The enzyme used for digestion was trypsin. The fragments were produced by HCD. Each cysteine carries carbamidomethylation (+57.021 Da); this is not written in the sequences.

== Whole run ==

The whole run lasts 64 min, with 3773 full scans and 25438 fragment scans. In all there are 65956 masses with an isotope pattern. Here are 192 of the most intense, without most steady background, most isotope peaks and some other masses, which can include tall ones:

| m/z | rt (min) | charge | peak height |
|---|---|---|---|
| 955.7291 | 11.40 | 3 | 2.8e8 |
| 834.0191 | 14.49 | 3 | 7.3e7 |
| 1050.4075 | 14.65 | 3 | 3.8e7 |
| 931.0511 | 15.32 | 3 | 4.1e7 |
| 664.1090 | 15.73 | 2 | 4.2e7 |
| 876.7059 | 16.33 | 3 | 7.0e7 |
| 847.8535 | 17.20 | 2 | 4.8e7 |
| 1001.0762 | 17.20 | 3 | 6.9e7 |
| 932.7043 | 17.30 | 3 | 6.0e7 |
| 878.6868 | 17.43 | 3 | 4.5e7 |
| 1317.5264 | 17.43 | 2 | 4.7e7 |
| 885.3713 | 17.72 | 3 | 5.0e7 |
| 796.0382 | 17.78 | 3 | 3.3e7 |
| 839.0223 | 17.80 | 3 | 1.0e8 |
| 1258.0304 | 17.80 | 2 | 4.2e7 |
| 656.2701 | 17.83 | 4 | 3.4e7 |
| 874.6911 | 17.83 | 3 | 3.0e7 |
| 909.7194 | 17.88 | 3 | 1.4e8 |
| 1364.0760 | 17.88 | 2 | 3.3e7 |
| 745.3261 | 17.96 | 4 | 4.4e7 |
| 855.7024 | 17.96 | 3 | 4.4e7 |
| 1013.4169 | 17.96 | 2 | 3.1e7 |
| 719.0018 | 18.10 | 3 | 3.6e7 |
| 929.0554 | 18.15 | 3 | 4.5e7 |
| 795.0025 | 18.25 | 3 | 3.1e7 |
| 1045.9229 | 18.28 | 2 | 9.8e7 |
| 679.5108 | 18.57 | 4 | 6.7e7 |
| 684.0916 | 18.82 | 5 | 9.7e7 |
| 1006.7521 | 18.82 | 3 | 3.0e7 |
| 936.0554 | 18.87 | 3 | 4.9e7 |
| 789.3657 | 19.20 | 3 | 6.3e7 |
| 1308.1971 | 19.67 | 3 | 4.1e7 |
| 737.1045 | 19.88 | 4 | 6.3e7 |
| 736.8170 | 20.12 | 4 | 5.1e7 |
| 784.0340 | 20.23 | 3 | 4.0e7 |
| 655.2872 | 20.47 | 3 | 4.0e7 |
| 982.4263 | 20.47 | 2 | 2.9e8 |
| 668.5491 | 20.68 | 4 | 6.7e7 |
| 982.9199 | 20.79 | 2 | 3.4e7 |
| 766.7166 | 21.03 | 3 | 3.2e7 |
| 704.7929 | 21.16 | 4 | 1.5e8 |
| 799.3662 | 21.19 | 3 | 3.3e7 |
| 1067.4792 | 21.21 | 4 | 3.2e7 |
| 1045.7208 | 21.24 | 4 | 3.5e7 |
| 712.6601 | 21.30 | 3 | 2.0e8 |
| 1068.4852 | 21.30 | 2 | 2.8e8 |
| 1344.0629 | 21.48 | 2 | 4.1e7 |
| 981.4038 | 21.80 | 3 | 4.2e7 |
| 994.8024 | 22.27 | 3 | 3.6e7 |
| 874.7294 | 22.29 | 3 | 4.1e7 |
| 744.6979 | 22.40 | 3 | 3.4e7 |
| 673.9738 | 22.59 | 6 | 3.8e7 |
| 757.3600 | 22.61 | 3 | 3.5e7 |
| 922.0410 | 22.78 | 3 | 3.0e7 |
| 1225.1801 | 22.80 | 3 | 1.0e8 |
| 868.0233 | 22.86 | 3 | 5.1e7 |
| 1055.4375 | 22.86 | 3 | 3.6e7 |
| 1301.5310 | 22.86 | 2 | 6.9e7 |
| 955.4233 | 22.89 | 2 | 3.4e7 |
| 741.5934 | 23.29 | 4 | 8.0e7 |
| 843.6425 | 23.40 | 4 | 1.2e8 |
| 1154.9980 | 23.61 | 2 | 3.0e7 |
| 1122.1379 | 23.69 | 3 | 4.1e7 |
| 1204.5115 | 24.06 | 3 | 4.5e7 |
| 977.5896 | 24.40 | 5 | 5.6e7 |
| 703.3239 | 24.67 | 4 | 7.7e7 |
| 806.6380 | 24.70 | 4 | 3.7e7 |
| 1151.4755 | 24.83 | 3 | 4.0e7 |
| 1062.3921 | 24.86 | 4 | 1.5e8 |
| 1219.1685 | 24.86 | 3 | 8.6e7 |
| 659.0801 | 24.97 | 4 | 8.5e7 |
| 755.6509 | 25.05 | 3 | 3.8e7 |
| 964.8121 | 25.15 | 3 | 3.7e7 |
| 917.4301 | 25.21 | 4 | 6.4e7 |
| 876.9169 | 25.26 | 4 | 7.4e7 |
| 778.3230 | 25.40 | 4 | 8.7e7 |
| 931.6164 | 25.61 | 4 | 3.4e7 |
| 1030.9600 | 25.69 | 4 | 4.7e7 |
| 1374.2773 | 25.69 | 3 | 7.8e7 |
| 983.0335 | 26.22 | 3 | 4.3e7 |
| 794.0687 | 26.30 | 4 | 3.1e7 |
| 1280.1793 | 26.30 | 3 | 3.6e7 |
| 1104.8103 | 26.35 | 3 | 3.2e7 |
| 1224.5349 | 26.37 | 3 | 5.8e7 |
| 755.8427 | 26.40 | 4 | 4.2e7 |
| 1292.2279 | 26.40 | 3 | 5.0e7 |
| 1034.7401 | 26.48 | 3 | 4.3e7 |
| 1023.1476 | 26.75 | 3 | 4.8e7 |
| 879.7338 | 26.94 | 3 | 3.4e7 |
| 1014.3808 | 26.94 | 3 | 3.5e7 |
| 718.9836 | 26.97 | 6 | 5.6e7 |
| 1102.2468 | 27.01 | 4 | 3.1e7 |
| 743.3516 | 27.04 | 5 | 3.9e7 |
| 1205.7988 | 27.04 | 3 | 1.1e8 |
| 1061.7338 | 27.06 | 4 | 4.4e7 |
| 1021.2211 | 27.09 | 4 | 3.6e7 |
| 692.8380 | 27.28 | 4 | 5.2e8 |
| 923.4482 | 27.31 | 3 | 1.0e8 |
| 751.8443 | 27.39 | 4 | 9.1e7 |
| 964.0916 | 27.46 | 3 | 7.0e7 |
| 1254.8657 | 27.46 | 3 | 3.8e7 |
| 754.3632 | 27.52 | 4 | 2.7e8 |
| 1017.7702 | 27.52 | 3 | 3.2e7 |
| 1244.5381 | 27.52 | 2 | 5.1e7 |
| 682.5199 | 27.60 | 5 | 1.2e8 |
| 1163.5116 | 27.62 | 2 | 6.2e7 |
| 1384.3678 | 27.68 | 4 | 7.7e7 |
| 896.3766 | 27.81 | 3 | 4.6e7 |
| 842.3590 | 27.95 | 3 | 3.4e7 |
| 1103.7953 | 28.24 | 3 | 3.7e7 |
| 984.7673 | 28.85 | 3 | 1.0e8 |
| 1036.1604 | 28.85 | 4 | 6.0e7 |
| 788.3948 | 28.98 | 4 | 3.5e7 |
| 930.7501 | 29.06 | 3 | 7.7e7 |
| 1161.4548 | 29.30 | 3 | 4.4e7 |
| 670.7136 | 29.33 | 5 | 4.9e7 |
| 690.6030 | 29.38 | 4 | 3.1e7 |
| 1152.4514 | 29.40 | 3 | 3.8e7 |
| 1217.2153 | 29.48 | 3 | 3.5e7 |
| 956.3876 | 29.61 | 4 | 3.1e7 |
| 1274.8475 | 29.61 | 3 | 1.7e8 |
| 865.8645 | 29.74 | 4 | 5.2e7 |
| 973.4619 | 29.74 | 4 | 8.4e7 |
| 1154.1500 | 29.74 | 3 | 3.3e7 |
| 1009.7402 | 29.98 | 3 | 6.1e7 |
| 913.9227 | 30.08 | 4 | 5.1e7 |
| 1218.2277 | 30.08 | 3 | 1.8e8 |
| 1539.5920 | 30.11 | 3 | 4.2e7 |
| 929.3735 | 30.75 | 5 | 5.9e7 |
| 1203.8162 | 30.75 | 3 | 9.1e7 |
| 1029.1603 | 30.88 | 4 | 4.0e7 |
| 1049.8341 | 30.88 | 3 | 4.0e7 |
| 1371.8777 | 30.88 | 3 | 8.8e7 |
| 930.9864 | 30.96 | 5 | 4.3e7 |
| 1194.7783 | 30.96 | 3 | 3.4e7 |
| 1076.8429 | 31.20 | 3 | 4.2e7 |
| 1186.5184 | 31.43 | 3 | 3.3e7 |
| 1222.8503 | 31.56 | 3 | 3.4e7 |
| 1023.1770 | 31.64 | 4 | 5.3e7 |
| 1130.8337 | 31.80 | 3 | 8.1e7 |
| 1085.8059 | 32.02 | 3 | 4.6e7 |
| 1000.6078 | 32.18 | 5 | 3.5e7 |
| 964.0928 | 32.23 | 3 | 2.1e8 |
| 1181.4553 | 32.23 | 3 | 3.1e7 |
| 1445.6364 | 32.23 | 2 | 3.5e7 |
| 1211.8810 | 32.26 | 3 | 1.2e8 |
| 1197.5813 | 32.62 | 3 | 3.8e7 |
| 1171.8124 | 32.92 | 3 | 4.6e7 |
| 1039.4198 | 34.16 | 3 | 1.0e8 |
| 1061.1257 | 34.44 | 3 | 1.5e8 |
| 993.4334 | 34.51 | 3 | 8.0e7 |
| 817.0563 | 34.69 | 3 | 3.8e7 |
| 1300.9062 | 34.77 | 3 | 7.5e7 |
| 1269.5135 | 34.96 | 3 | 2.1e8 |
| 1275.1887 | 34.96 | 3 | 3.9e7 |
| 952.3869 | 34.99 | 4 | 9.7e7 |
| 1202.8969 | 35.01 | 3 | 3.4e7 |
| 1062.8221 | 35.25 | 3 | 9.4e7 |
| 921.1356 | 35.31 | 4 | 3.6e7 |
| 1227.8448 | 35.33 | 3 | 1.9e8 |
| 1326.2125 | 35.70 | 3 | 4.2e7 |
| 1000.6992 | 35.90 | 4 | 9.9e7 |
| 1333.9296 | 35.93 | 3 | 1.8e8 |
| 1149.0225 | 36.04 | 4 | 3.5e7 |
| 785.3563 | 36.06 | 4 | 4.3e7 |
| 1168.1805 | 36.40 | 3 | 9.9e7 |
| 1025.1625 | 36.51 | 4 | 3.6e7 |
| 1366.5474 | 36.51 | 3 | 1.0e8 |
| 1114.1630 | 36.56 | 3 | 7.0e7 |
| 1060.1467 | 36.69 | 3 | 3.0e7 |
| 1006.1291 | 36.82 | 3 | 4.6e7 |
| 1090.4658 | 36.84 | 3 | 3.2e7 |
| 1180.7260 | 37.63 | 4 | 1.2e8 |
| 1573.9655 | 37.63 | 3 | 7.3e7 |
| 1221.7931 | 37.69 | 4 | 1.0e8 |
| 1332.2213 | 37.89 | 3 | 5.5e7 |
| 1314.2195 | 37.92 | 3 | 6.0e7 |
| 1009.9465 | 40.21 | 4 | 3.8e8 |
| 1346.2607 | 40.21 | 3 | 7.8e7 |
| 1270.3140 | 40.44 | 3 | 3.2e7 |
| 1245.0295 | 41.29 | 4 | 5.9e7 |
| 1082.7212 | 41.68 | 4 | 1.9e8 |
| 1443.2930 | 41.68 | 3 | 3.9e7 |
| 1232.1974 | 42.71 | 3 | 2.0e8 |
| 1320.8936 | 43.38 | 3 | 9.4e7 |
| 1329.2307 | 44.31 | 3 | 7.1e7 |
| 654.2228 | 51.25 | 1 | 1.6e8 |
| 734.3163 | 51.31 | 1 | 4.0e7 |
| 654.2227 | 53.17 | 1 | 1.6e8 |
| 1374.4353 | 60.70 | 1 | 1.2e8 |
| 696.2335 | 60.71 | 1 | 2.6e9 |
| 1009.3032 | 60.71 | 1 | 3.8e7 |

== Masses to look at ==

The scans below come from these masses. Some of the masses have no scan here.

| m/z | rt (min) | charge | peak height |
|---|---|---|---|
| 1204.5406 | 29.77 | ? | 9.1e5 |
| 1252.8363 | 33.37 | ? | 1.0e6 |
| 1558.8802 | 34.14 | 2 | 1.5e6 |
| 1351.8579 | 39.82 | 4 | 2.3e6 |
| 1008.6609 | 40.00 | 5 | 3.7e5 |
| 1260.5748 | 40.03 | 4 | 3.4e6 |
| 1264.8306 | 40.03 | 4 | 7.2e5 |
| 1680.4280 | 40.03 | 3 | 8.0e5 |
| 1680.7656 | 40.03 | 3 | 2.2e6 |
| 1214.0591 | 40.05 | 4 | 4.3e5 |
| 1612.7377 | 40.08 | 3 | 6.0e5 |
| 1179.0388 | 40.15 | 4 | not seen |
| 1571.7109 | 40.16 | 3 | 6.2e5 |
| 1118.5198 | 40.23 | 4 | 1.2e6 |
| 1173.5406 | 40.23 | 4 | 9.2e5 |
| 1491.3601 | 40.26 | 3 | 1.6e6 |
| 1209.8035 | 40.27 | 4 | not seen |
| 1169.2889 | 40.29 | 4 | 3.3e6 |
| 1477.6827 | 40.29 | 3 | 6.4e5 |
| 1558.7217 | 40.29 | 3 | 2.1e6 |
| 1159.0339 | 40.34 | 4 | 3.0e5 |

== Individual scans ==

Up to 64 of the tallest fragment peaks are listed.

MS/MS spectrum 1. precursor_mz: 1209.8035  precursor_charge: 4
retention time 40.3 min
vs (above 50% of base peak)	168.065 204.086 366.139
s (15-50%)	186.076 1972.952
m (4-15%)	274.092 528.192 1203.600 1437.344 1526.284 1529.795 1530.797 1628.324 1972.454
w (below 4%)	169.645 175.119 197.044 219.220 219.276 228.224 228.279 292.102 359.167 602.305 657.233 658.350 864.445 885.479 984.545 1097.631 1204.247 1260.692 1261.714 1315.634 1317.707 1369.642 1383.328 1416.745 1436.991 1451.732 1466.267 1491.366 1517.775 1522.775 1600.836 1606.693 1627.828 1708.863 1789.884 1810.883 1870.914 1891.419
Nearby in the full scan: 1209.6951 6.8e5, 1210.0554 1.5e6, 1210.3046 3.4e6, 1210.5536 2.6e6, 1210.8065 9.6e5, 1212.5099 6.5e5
Ranking:
- RSDSVILNVLYGPDAPTISPLNTSYR with an N-glycan of about 1988 Da, composition not settled (0.90)
Fragment ions: 175.119 is y1; 359.167 is b3; 658.350 is b6; 885.479 is b8; 984.545 is b9; 1097.631 is b10; 1260.692 is b11; 1317.707 is b12; 1529.795 is b14; 1600.836 is b15; 168.065 is oxonium HexNAc-2H2O; 186.076 is oxonium HexNAc-H2O; 204.086 is oxonium HexNAc; 366.139 is oxonium HexHexNAc; 528.192 is oxonium Hex2HexNAc; 1526.284 is Y1++; 1627.828 is Y2++; 1708.863 is Y3++; 1789.884 is Y4++; 1870.914 is Y5++; 1530.797 is b14 isotope; 1628.324 is Y2++ isotope

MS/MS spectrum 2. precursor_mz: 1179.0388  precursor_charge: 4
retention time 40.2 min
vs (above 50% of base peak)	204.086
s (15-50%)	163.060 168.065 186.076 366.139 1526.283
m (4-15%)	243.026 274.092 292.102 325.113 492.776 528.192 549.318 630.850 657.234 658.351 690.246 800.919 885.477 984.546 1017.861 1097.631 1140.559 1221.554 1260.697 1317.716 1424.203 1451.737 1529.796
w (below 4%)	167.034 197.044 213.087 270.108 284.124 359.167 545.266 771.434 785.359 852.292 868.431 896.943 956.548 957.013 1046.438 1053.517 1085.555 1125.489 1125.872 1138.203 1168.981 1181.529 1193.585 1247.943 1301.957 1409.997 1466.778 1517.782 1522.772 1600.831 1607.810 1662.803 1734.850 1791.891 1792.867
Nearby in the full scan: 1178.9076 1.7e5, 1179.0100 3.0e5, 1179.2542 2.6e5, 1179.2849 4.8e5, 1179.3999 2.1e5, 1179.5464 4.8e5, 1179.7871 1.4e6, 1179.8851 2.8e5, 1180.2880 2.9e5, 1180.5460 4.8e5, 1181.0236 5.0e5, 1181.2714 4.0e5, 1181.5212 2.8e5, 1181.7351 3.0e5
Ranking:
- RSDSVILNVLYGPDAPTISPLNTSYR carrying about 1865 Da of N-glycan of unsettled composition (0.90)
Fragment ions: 359.167 is b3; 545.266 is b5; 658.351 is b6; 771.434 is b7; 885.477 is b8; 984.546 is b9; 492.776 is b9++; 1097.631 is b10; 549.318 is b10++; 1260.697 is b11; 630.850 is b11++; 1317.716 is b12; 1529.796 is b14; 1600.831 is b15; 800.919 is b15++; 956.548 is a9; 168.065 is oxonium HexNAc-2H2O; 186.076 is oxonium HexNAc-H2O; 204.086 is oxonium HexNAc; 366.139 is oxonium HexHexNAc; 528.192 is oxonium Hex2HexNAc; 1017.861 is Y1+++; 1085.555 is Y2+++; 1193.585 is Y4+++; 1526.283 is Y1++; 213.087 is int. PD; 270.108 is int. GPD; 284.124 is int. PDA

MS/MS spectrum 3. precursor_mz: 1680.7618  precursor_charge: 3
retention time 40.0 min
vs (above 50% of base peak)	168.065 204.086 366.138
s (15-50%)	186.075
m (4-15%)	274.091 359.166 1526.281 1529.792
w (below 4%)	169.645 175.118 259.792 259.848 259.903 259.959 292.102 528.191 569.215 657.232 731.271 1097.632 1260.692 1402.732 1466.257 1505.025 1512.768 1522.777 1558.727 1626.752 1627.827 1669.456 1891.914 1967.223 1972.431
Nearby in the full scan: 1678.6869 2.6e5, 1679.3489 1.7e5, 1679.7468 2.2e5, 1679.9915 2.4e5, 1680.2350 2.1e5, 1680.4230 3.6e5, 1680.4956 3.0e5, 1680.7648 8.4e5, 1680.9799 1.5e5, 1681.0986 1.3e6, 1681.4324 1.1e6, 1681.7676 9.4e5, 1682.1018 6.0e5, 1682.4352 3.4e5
Ranking:
- RSDSVILNVLYGPDAPTISPLNTSYR with an N-glycan of about 2191 Da, composition not settled, taking the precursor as the M+1 isotope peak (0.90)
Fragment ions: 175.118 is y1; 359.166 is b3; 1097.632 is b10; 1260.692 is b11; 1529.792 is b14; 1512.768 is b14-NH3; 168.065 is oxonium HexNAc-2H2O; 186.075 is oxonium HexNAc-H2O; 204.086 is oxonium HexNAc; 366.138 is oxonium HexHexNAc; 528.191 is oxonium Hex2HexNAc; 1526.281 is Y1++; 1627.827 is Y2++

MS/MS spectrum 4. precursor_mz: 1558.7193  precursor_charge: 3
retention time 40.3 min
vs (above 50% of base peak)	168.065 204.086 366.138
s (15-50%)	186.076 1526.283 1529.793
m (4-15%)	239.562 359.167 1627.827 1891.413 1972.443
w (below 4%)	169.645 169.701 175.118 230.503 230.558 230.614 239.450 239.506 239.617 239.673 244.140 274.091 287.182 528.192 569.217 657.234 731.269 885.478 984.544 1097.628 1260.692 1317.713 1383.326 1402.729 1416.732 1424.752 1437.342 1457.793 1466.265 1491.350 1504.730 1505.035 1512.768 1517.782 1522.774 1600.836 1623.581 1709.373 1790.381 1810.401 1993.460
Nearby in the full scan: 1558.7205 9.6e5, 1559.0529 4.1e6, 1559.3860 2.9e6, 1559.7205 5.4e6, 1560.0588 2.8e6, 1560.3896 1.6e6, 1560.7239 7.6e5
Ranking:
- RSDSVILNVLYGPDAPTISPLN(+1825.66)TSYR (0.90)
Fragment ions: 175.118 is y1; 244.140 is b2; 359.167 is b3; 885.478 is b8; 984.544 is b9; 1097.628 is b10; 1260.692 is b11; 1317.713 is b12; 1529.793 is b14; 1600.836 is b15; 1512.768 is b14-NH3; 168.065 is oxonium HexNAc-2H2O; 186.076 is oxonium HexNAc-H2O; 204.086 is oxonium HexNAc; 366.138 is oxonium HexHexNAc; 528.192 is oxonium Hex2HexNAc; 1424.752 is Y0++; 1526.283 is Y1++; 1627.827 is Y2++

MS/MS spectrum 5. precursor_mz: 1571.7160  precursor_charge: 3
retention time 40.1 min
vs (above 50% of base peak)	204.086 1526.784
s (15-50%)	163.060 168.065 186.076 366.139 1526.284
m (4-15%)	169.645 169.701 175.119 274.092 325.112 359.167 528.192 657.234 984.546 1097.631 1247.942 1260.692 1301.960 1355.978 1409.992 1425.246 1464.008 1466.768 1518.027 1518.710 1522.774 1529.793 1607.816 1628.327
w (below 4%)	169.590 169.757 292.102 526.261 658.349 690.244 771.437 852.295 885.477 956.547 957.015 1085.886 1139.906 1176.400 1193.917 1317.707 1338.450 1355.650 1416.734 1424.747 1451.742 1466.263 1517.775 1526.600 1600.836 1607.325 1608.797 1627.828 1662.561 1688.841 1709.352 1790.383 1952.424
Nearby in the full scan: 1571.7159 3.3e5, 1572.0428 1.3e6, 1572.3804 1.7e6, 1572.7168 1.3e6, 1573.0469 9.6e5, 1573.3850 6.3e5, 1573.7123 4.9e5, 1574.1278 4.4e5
Ranking:
- RSDSVILNVLYGPDAPTISPLNTSYR with an N-glycan of about 1865 Da, composition not settled (0.90)
Fragment ions: 175.119 is y1; 526.261 is y4; 359.167 is b3; 658.349 is b6; 771.437 is b7; 885.477 is b8; 984.546 is b9; 1097.631 is b10; 1260.692 is b11; 1317.707 is b12; 1529.793 is b14; 1600.836 is b15; 956.547 is a9; 168.065 is oxonium HexNAc-2H2O; 186.076 is oxonium HexNAc-H2O; 204.086 is oxonium HexNAc; 366.139 is oxonium HexHexNAc; 528.192 is oxonium Hex2HexNAc; 1424.747 is Y0++; 1526.284 is Y1++; 1627.828 is Y2++; 1425.246 is Y0++ isotope; 1526.784 is Y1++ isotope; 1628.327 is Y2++ isotope

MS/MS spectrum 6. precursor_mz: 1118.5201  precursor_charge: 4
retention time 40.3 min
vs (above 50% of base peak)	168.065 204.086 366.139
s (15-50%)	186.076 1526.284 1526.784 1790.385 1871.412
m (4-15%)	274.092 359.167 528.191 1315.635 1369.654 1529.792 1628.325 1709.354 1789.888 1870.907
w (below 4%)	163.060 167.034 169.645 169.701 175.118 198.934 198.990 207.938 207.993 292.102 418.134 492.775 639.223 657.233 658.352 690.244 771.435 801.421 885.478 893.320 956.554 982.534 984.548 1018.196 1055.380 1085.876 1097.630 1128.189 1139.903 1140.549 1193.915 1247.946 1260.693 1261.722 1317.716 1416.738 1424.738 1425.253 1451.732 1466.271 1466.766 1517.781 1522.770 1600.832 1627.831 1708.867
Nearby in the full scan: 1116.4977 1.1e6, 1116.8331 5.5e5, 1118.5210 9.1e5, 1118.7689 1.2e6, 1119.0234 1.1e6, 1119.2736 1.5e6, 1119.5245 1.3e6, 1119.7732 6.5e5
Ranking:
- RSDSVILNVLYGPDAPTISPLNTSYR carrying about 1623 Da of N-glycan of unsettled composition (0.90)
Fragment ions: 175.118 is y1; 359.167 is b3; 658.352 is b6; 771.435 is b7; 885.478 is b8; 984.548 is b9; 492.775 is b9++; 1097.630 is b10; 1260.693 is b11; 1317.716 is b12; 1529.792 is b14; 1600.832 is b15; 956.554 is a9; 168.065 is oxonium HexNAc-2H2O; 186.076 is oxonium HexNAc-H2O; 204.086 is oxonium HexNAc; 366.139 is oxonium HexHexNAc; 528.191 is oxonium Hex2HexNAc; 1424.738 is Y0++; 1526.284 is Y1++; 1627.831 is Y2++; 1789.888 is Y4++; 1870.907 is Y5++; 1526.784 is Y1++ isotope; 1628.325 is Y2++ isotope; 1790.385 is Y4++ isotope; 1871.412 is Y5++ isotope

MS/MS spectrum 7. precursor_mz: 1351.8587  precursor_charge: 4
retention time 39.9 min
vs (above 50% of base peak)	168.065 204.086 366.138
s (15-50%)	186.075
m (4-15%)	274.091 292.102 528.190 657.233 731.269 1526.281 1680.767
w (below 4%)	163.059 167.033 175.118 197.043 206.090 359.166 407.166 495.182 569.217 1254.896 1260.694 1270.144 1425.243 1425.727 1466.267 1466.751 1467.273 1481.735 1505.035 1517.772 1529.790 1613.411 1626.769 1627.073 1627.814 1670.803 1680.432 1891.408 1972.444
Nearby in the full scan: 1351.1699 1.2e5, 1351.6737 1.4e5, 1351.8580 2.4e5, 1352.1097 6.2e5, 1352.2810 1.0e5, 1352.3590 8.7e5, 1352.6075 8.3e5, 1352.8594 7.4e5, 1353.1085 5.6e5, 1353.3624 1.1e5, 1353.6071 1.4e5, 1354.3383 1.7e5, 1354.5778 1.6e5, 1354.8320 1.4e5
Ranking: not identified

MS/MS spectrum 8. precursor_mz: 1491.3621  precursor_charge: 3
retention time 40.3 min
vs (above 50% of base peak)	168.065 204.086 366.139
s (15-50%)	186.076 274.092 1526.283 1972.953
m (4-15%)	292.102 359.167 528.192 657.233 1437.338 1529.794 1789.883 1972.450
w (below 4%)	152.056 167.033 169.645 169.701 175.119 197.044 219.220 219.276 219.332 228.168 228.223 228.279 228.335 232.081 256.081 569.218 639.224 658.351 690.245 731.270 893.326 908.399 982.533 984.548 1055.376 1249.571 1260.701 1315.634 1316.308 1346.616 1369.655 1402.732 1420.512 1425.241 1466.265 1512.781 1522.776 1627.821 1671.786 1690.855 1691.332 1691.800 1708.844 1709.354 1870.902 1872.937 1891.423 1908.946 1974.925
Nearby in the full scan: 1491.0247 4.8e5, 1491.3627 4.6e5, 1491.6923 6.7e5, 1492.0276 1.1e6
Ranking:
- RSDSVILNVLYGPDAPTISPLNTSYR, glycosylated (about 1623 Da of glycan, composition uncertain), taking the precursor as the M+1 isotope peak (0.90)
Fragment ions: 175.119 is y1; 359.167 is b3; 658.351 is b6; 984.548 is b9; 1260.701 is b11; 1529.794 is b14; 1512.781 is b14-NH3; 168.065 is oxonium HexNAc-2H2O; 186.076 is oxonium HexNAc-H2O; 204.086 is oxonium HexNAc; 366.139 is oxonium HexHexNAc; 528.192 is oxonium Hex2HexNAc; 1526.283 is Y1++; 1627.821 is Y2++; 1708.844 is Y3++; 1789.883 is Y4++; 1870.902 is Y5++; 1709.354 is Y3++ isotope

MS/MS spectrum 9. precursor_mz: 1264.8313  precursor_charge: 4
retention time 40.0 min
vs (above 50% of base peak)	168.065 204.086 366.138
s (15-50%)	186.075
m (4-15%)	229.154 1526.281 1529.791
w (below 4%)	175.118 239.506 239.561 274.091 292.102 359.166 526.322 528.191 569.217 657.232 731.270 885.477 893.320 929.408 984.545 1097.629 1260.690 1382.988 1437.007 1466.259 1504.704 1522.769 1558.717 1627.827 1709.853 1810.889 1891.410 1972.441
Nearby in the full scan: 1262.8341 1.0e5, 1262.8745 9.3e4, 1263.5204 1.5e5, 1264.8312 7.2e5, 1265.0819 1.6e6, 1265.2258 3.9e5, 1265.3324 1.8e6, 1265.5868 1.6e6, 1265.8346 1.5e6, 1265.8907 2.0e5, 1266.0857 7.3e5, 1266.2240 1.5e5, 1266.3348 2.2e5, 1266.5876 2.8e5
Ranking:
- RSDSVILNVLYGPDAPTISPLNTSYR with an N-glycan of about 2206 Da, composition not settled, taking the precursor as the M+2 isotope peak (0.90)
Fragment ions: 175.118 is y1; 359.166 is b3; 885.477 is b8; 984.545 is b9; 1097.629 is b10; 1260.690 is b11; 1529.791 is b14; 168.065 is oxonium HexNAc-2H2O; 186.075 is oxonium HexNAc-H2O; 204.086 is oxonium HexNAc; 274.091 is oxonium NeuAc-H2O; 292.102 is oxonium NeuAc; 366.138 is oxonium HexHexNAc; 528.191 is oxonium Hex2HexNAc; 657.232 is oxonium HexHexNAcNeuAc; 1526.281 is Y1++; 1627.827 is Y2++

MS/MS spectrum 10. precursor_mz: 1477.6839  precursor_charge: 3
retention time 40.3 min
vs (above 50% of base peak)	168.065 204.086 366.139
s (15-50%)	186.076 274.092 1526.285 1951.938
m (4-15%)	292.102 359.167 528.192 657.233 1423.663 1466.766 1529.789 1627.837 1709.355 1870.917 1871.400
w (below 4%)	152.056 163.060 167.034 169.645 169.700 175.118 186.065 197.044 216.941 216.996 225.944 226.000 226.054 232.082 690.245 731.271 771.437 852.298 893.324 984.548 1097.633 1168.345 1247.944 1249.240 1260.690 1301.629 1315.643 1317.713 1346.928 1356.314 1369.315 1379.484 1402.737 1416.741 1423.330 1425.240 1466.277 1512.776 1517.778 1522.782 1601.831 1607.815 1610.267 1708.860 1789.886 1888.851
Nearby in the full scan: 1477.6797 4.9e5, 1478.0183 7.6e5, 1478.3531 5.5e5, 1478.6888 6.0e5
Ranking:
- RSDSVILNVLYGPDAPTISPLNTSYR carrying about 1582 Da of N-glycan of unsettled composition, taking the precursor as the M+1 isotope peak (0.90)
Fragment ions: 175.118 is y1; 359.167 is b3; 771.437 is b7; 984.548 is b9; 1097.633 is b10; 1260.690 is b11; 1317.713 is b12; 1529.789 is b14; 1512.776 is b14-NH3; 168.065 is oxonium HexNAc-2H2O; 186.076 is oxonium HexNAc-H2O; 204.086 is oxonium HexNAc; 366.139 is oxonium HexHexNAc; 528.192 is oxonium Hex2HexNAc; 1526.285 is Y1++; 1627.837 is Y2++; 1708.860 is Y3++; 1789.886 is Y4++; 1870.917 is Y5++; 1709.355 is Y3++ isotope

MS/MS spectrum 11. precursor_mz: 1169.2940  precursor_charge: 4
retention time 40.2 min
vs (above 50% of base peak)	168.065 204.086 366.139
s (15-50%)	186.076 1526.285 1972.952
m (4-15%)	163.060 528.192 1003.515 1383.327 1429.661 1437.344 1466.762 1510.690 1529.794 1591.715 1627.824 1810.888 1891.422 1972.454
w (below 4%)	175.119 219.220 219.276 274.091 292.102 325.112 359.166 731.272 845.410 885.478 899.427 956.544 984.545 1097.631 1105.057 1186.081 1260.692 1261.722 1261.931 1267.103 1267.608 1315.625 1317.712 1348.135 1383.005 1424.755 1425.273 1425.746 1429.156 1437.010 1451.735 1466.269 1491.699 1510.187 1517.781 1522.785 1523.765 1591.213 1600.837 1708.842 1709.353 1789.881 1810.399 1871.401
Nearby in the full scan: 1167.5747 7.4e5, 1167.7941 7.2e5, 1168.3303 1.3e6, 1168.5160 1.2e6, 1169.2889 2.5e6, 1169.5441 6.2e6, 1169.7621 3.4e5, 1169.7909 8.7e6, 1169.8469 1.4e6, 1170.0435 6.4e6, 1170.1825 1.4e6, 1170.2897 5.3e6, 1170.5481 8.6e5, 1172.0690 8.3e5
Ranking:
- RSDSVILNVLYGPDAPTISPLNTSYR plus an N-glycan near 1826 Da; its composition is open (0.90)
Fragment ions: 175.119 is y1; 359.166 is b3; 885.478 is b8; 984.545 is b9; 1097.631 is b10; 1260.692 is b11; 1317.712 is b12; 1529.794 is b14; 1600.837 is b15; 168.065 is oxonium HexNAc-2H2O; 186.076 is oxonium HexNAc-H2O; 204.086 is oxonium HexNAc; 366.139 is oxonium HexHexNAc; 528.192 is oxonium Hex2HexNAc; 1424.755 is Y0++; 1526.285 is Y1++; 1627.824 is Y2++; 1708.842 is Y3++; 1789.881 is Y4++; 1709.353 is Y3++ isotope

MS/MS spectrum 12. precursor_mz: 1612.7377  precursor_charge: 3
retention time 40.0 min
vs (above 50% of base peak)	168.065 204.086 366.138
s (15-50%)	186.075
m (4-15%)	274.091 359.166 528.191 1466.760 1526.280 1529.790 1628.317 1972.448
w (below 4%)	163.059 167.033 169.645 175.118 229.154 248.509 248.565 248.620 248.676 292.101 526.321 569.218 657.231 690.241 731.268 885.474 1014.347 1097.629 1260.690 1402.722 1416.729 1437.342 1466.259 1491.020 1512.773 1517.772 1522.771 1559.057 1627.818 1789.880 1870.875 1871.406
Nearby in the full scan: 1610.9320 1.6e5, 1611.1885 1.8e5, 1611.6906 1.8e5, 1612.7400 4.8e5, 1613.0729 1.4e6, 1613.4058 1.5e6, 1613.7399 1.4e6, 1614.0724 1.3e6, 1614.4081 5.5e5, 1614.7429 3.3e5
Ranking:
- RSDSVILNVLYGPDAPTISPLNTSYR plus an N-glycan near 1988 Da; its composition is open (0.90)
Fragment ions: 175.118 is y1; 359.166 is b3; 885.474 is b8; 1097.629 is b10; 1260.690 is b11; 1529.790 is b14; 1512.773 is b14-NH3; 168.065 is oxonium HexNAc-2H2O; 186.075 is oxonium HexNAc-H2O; 204.086 is oxonium HexNAc; 366.138 is oxonium HexHexNAc; 528.191 is oxonium Hex2HexNAc; 1526.280 is Y1++; 1627.818 is Y2++; 1789.880 is Y4++; 1628.317 is Y2++ isotope

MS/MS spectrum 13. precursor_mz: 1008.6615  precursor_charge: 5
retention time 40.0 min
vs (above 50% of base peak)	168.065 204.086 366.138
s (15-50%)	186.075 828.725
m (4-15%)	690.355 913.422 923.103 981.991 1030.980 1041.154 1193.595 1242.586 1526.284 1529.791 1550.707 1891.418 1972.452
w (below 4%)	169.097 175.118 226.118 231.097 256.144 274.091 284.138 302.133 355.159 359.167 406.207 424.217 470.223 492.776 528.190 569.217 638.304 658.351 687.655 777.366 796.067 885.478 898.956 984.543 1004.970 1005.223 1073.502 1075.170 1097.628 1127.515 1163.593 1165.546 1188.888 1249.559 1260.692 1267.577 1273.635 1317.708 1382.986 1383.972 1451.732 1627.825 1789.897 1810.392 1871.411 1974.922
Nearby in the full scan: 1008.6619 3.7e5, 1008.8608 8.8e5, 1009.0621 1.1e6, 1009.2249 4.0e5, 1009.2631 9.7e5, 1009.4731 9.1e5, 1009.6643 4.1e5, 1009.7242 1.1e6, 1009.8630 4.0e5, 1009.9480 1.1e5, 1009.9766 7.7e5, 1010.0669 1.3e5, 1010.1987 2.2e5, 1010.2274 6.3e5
Ranking:
- RSDSVILNVLYGPDAPTISPLNTSYR plus an N-glycan near 2191 Da; its composition is open (0.90)
Fragment ions: 175.118 is y1; 359.167 is b3; 658.351 is b6; 885.478 is b8; 984.543 is b9; 492.776 is b9++; 1097.628 is b10; 1260.692 is b11; 1317.708 is b12; 1529.791 is b14; 168.065 is oxonium HexNAc-2H2O; 186.075 is oxonium HexNAc-H2O; 204.086 is oxonium HexNAc; 366.138 is oxonium HexHexNAc; 528.190 is oxonium Hex2HexNAc; 1526.284 is Y1++; 1627.825 is Y2++; 169.097 is int. AP; 302.133 is int. DSV

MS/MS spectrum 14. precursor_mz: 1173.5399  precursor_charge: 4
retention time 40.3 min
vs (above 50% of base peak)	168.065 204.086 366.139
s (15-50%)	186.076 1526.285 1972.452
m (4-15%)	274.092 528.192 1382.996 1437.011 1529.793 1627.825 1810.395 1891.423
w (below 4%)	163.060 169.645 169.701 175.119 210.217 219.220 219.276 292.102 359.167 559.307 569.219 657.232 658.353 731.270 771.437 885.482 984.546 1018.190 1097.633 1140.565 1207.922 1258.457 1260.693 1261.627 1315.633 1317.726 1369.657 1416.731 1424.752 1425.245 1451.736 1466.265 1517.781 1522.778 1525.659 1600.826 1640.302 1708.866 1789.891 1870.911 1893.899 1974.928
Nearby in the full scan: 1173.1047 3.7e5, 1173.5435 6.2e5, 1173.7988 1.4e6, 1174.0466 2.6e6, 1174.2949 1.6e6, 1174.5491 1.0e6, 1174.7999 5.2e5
Ranking:
- RSDSVILNVLYGPDAPTISPLNTSYR carrying about 1841 Da of N-glycan of unsettled composition, taking the precursor as the M+2 isotope peak (0.90)
Fragment ions: 175.119 is y1; 359.167 is b3; 658.353 is b6; 771.437 is b7; 885.482 is b8; 984.546 is b9; 1097.633 is b10; 1260.693 is b11; 1317.726 is b12; 1529.793 is b14; 1600.826 is b15; 168.065 is oxonium HexNAc-2H2O; 186.076 is oxonium HexNAc-H2O; 204.086 is oxonium HexNAc; 274.092 is oxonium NeuAc-H2O; 292.102 is oxonium NeuAc; 366.139 is oxonium HexHexNAc; 528.192 is oxonium Hex2HexNAc; 657.232 is oxonium HexHexNAcNeuAc; 1424.752 is Y0++; 1526.285 is Y1++; 1627.825 is Y2++; 1708.866 is Y3++; 1789.891 is Y4++; 1870.911 is Y5++; 1425.245 is Y0++ isotope

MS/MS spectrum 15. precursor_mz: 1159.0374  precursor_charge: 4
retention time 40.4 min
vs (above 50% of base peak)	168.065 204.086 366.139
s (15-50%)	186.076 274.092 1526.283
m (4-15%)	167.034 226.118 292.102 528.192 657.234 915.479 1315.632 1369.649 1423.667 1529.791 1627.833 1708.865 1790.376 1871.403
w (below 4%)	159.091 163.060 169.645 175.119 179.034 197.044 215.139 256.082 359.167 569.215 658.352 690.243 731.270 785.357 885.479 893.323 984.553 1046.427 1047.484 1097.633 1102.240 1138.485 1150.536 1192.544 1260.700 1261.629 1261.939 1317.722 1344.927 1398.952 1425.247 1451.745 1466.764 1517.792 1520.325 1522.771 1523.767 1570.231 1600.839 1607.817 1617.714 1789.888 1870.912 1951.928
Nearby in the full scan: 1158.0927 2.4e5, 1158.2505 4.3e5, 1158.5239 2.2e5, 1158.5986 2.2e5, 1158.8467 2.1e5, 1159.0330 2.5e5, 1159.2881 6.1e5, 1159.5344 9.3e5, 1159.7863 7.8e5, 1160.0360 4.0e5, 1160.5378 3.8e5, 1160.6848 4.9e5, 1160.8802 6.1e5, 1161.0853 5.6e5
Ranking:
- RSDSVILNVLYGPDAPTISPLNTSYR carrying about 1785 Da of N-glycan of unsettled composition (0.90)
Fragment ions: 175.119 is y1; 359.167 is b3; 658.352 is b6; 885.479 is b8; 984.553 is b9; 1097.633 is b10; 1260.700 is b11; 1317.722 is b12; 1529.791 is b14; 1600.839 is b15; 168.065 is oxonium HexNAc-2H2O; 186.076 is oxonium HexNAc-H2O; 204.086 is oxonium HexNAc; 366.139 is oxonium HexHexNAc; 528.192 is oxonium Hex2HexNAc; 1526.283 is Y1++; 1627.833 is Y2++; 1708.865 is Y3++; 1789.888 is Y4++; 1870.912 is Y5++; 215.139 is int. TI; 1790.376 is Y4++ isotope; 1871.403 is Y5++ isotope

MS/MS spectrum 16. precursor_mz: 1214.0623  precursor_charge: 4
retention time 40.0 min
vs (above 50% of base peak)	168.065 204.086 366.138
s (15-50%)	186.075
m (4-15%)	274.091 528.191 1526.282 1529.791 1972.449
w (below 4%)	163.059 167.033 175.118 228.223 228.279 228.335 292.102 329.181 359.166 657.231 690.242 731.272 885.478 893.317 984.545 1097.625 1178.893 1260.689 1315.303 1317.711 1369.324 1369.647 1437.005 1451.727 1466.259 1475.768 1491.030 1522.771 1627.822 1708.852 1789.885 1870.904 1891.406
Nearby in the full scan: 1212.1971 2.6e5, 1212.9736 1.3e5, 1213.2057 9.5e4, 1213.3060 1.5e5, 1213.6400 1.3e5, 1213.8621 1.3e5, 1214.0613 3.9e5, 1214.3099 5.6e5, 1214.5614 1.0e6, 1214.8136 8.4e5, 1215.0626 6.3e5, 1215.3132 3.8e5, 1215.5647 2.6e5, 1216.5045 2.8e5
Ranking:
- RSDSVILNVLYGPDAPTISPLNTSYR plus an N-glycan near 2003 Da; its composition is open, taking the precursor as the M+2 isotope peak (0.90)
Fragment ions: 175.118 is y1; 359.166 is b3; 885.478 is b8; 984.545 is b9; 1097.625 is b10; 1260.689 is b11; 1317.711 is b12; 1529.791 is b14; 168.065 is oxonium HexNAc-2H2O; 186.075 is oxonium HexNAc-H2O; 204.086 is oxonium HexNAc; 274.091 is oxonium NeuAc-H2O; 292.102 is oxonium NeuAc; 366.138 is oxonium HexHexNAc; 528.191 is oxonium Hex2HexNAc; 657.231 is oxonium HexHexNAcNeuAc; 1526.282 is Y1++; 1627.822 is Y2++; 1708.852 is Y3++; 1789.885 is Y4++; 1870.904 is Y5++; 329.181 is int. LNT

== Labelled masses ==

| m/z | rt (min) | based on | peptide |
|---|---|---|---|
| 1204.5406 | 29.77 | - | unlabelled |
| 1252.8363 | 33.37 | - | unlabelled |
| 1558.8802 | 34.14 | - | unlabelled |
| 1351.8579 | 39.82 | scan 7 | unlabelled |
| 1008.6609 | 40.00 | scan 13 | RSDSVILNVLYGPDAPTISPLNTSYR with an N-glycan of about 2191 Da, composition not settled |
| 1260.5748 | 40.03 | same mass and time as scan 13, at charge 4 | RSDSVILNVLYGPDAPTISPLNTSYR plus an N-glycan near 2191 Da; its composition is open |
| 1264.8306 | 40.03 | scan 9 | RSDSVILNVLYGPDAPTISPLNTSYR, glycosylated (about 2206 Da of glycan, composition uncertain), taking the precursor as the M+2 isotope peak |
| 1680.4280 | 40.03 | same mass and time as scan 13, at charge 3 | RSDSVILNVLYGPDAPTISPLNTSYR carrying about 2191 Da of N-glycan of unsettled composition |
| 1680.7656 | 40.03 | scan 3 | RSDSVILNVLYGPDAPTISPLNTSYR plus an N-glycan near 2191 Da; its composition is open, taking the precursor as the M+1 isotope peak |
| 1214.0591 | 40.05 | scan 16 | RSDSVILNVLYGPDAPTISPLNTSYR, glycosylated (about 2003 Da of glycan, composition uncertain), taking the precursor as the M+2 isotope peak |
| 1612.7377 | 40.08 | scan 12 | RSDSVILNVLYGPDAPTISPLNTSYR with an N-glycan of about 1988 Da, composition not settled |
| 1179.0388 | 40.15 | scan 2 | RSDSVILNVLYGPDAPTISPLNTSYR plus an N-glycan near 1865 Da; its composition is open |
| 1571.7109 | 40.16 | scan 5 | RSDSVILNVLYGPDAPTISPLNTSYR carrying about 1865 Da of N-glycan of unsettled composition |
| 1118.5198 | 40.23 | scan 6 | RSDSVILNVLYGPDAPTISPLNTSYR, glycosylated (about 1623 Da of glycan, composition uncertain) |
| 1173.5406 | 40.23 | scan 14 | RSDSVILNVLYGPDAPTISPLNTSYR plus an N-glycan near 1841 Da; its composition is open, taking the precursor as the M+2 isotope peak |
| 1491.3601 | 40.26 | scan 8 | RSDSVILNVLYGPDAPTISPLNTSYR with an N-glycan of about 1623 Da, composition not settled, taking the precursor as the M+1 isotope peak |
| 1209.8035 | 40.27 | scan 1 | RSDSVILNVLYGPDAPTISPLNTSYR, glycosylated (about 1988 Da of glycan, composition uncertain) |
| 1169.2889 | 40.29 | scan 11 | RSDSVILNVLYGPDAPTISPLNTSYR, glycosylated (about 1826 Da of glycan, composition uncertain) |
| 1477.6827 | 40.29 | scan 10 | RSDSVILNVLYGPDAPTISPLNTSYR with an N-glycan of about 1582 Da, composition not settled, taking the precursor as the M+1 isotope peak |
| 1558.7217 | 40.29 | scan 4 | RSDSVILNVLYGPDAPTISPLN(+1825.66)TSYR |
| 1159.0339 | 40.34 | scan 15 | RSDSVILNVLYGPDAPTISPLNTSYR, glycosylated (about 1785 Da of glycan, composition uncertain) |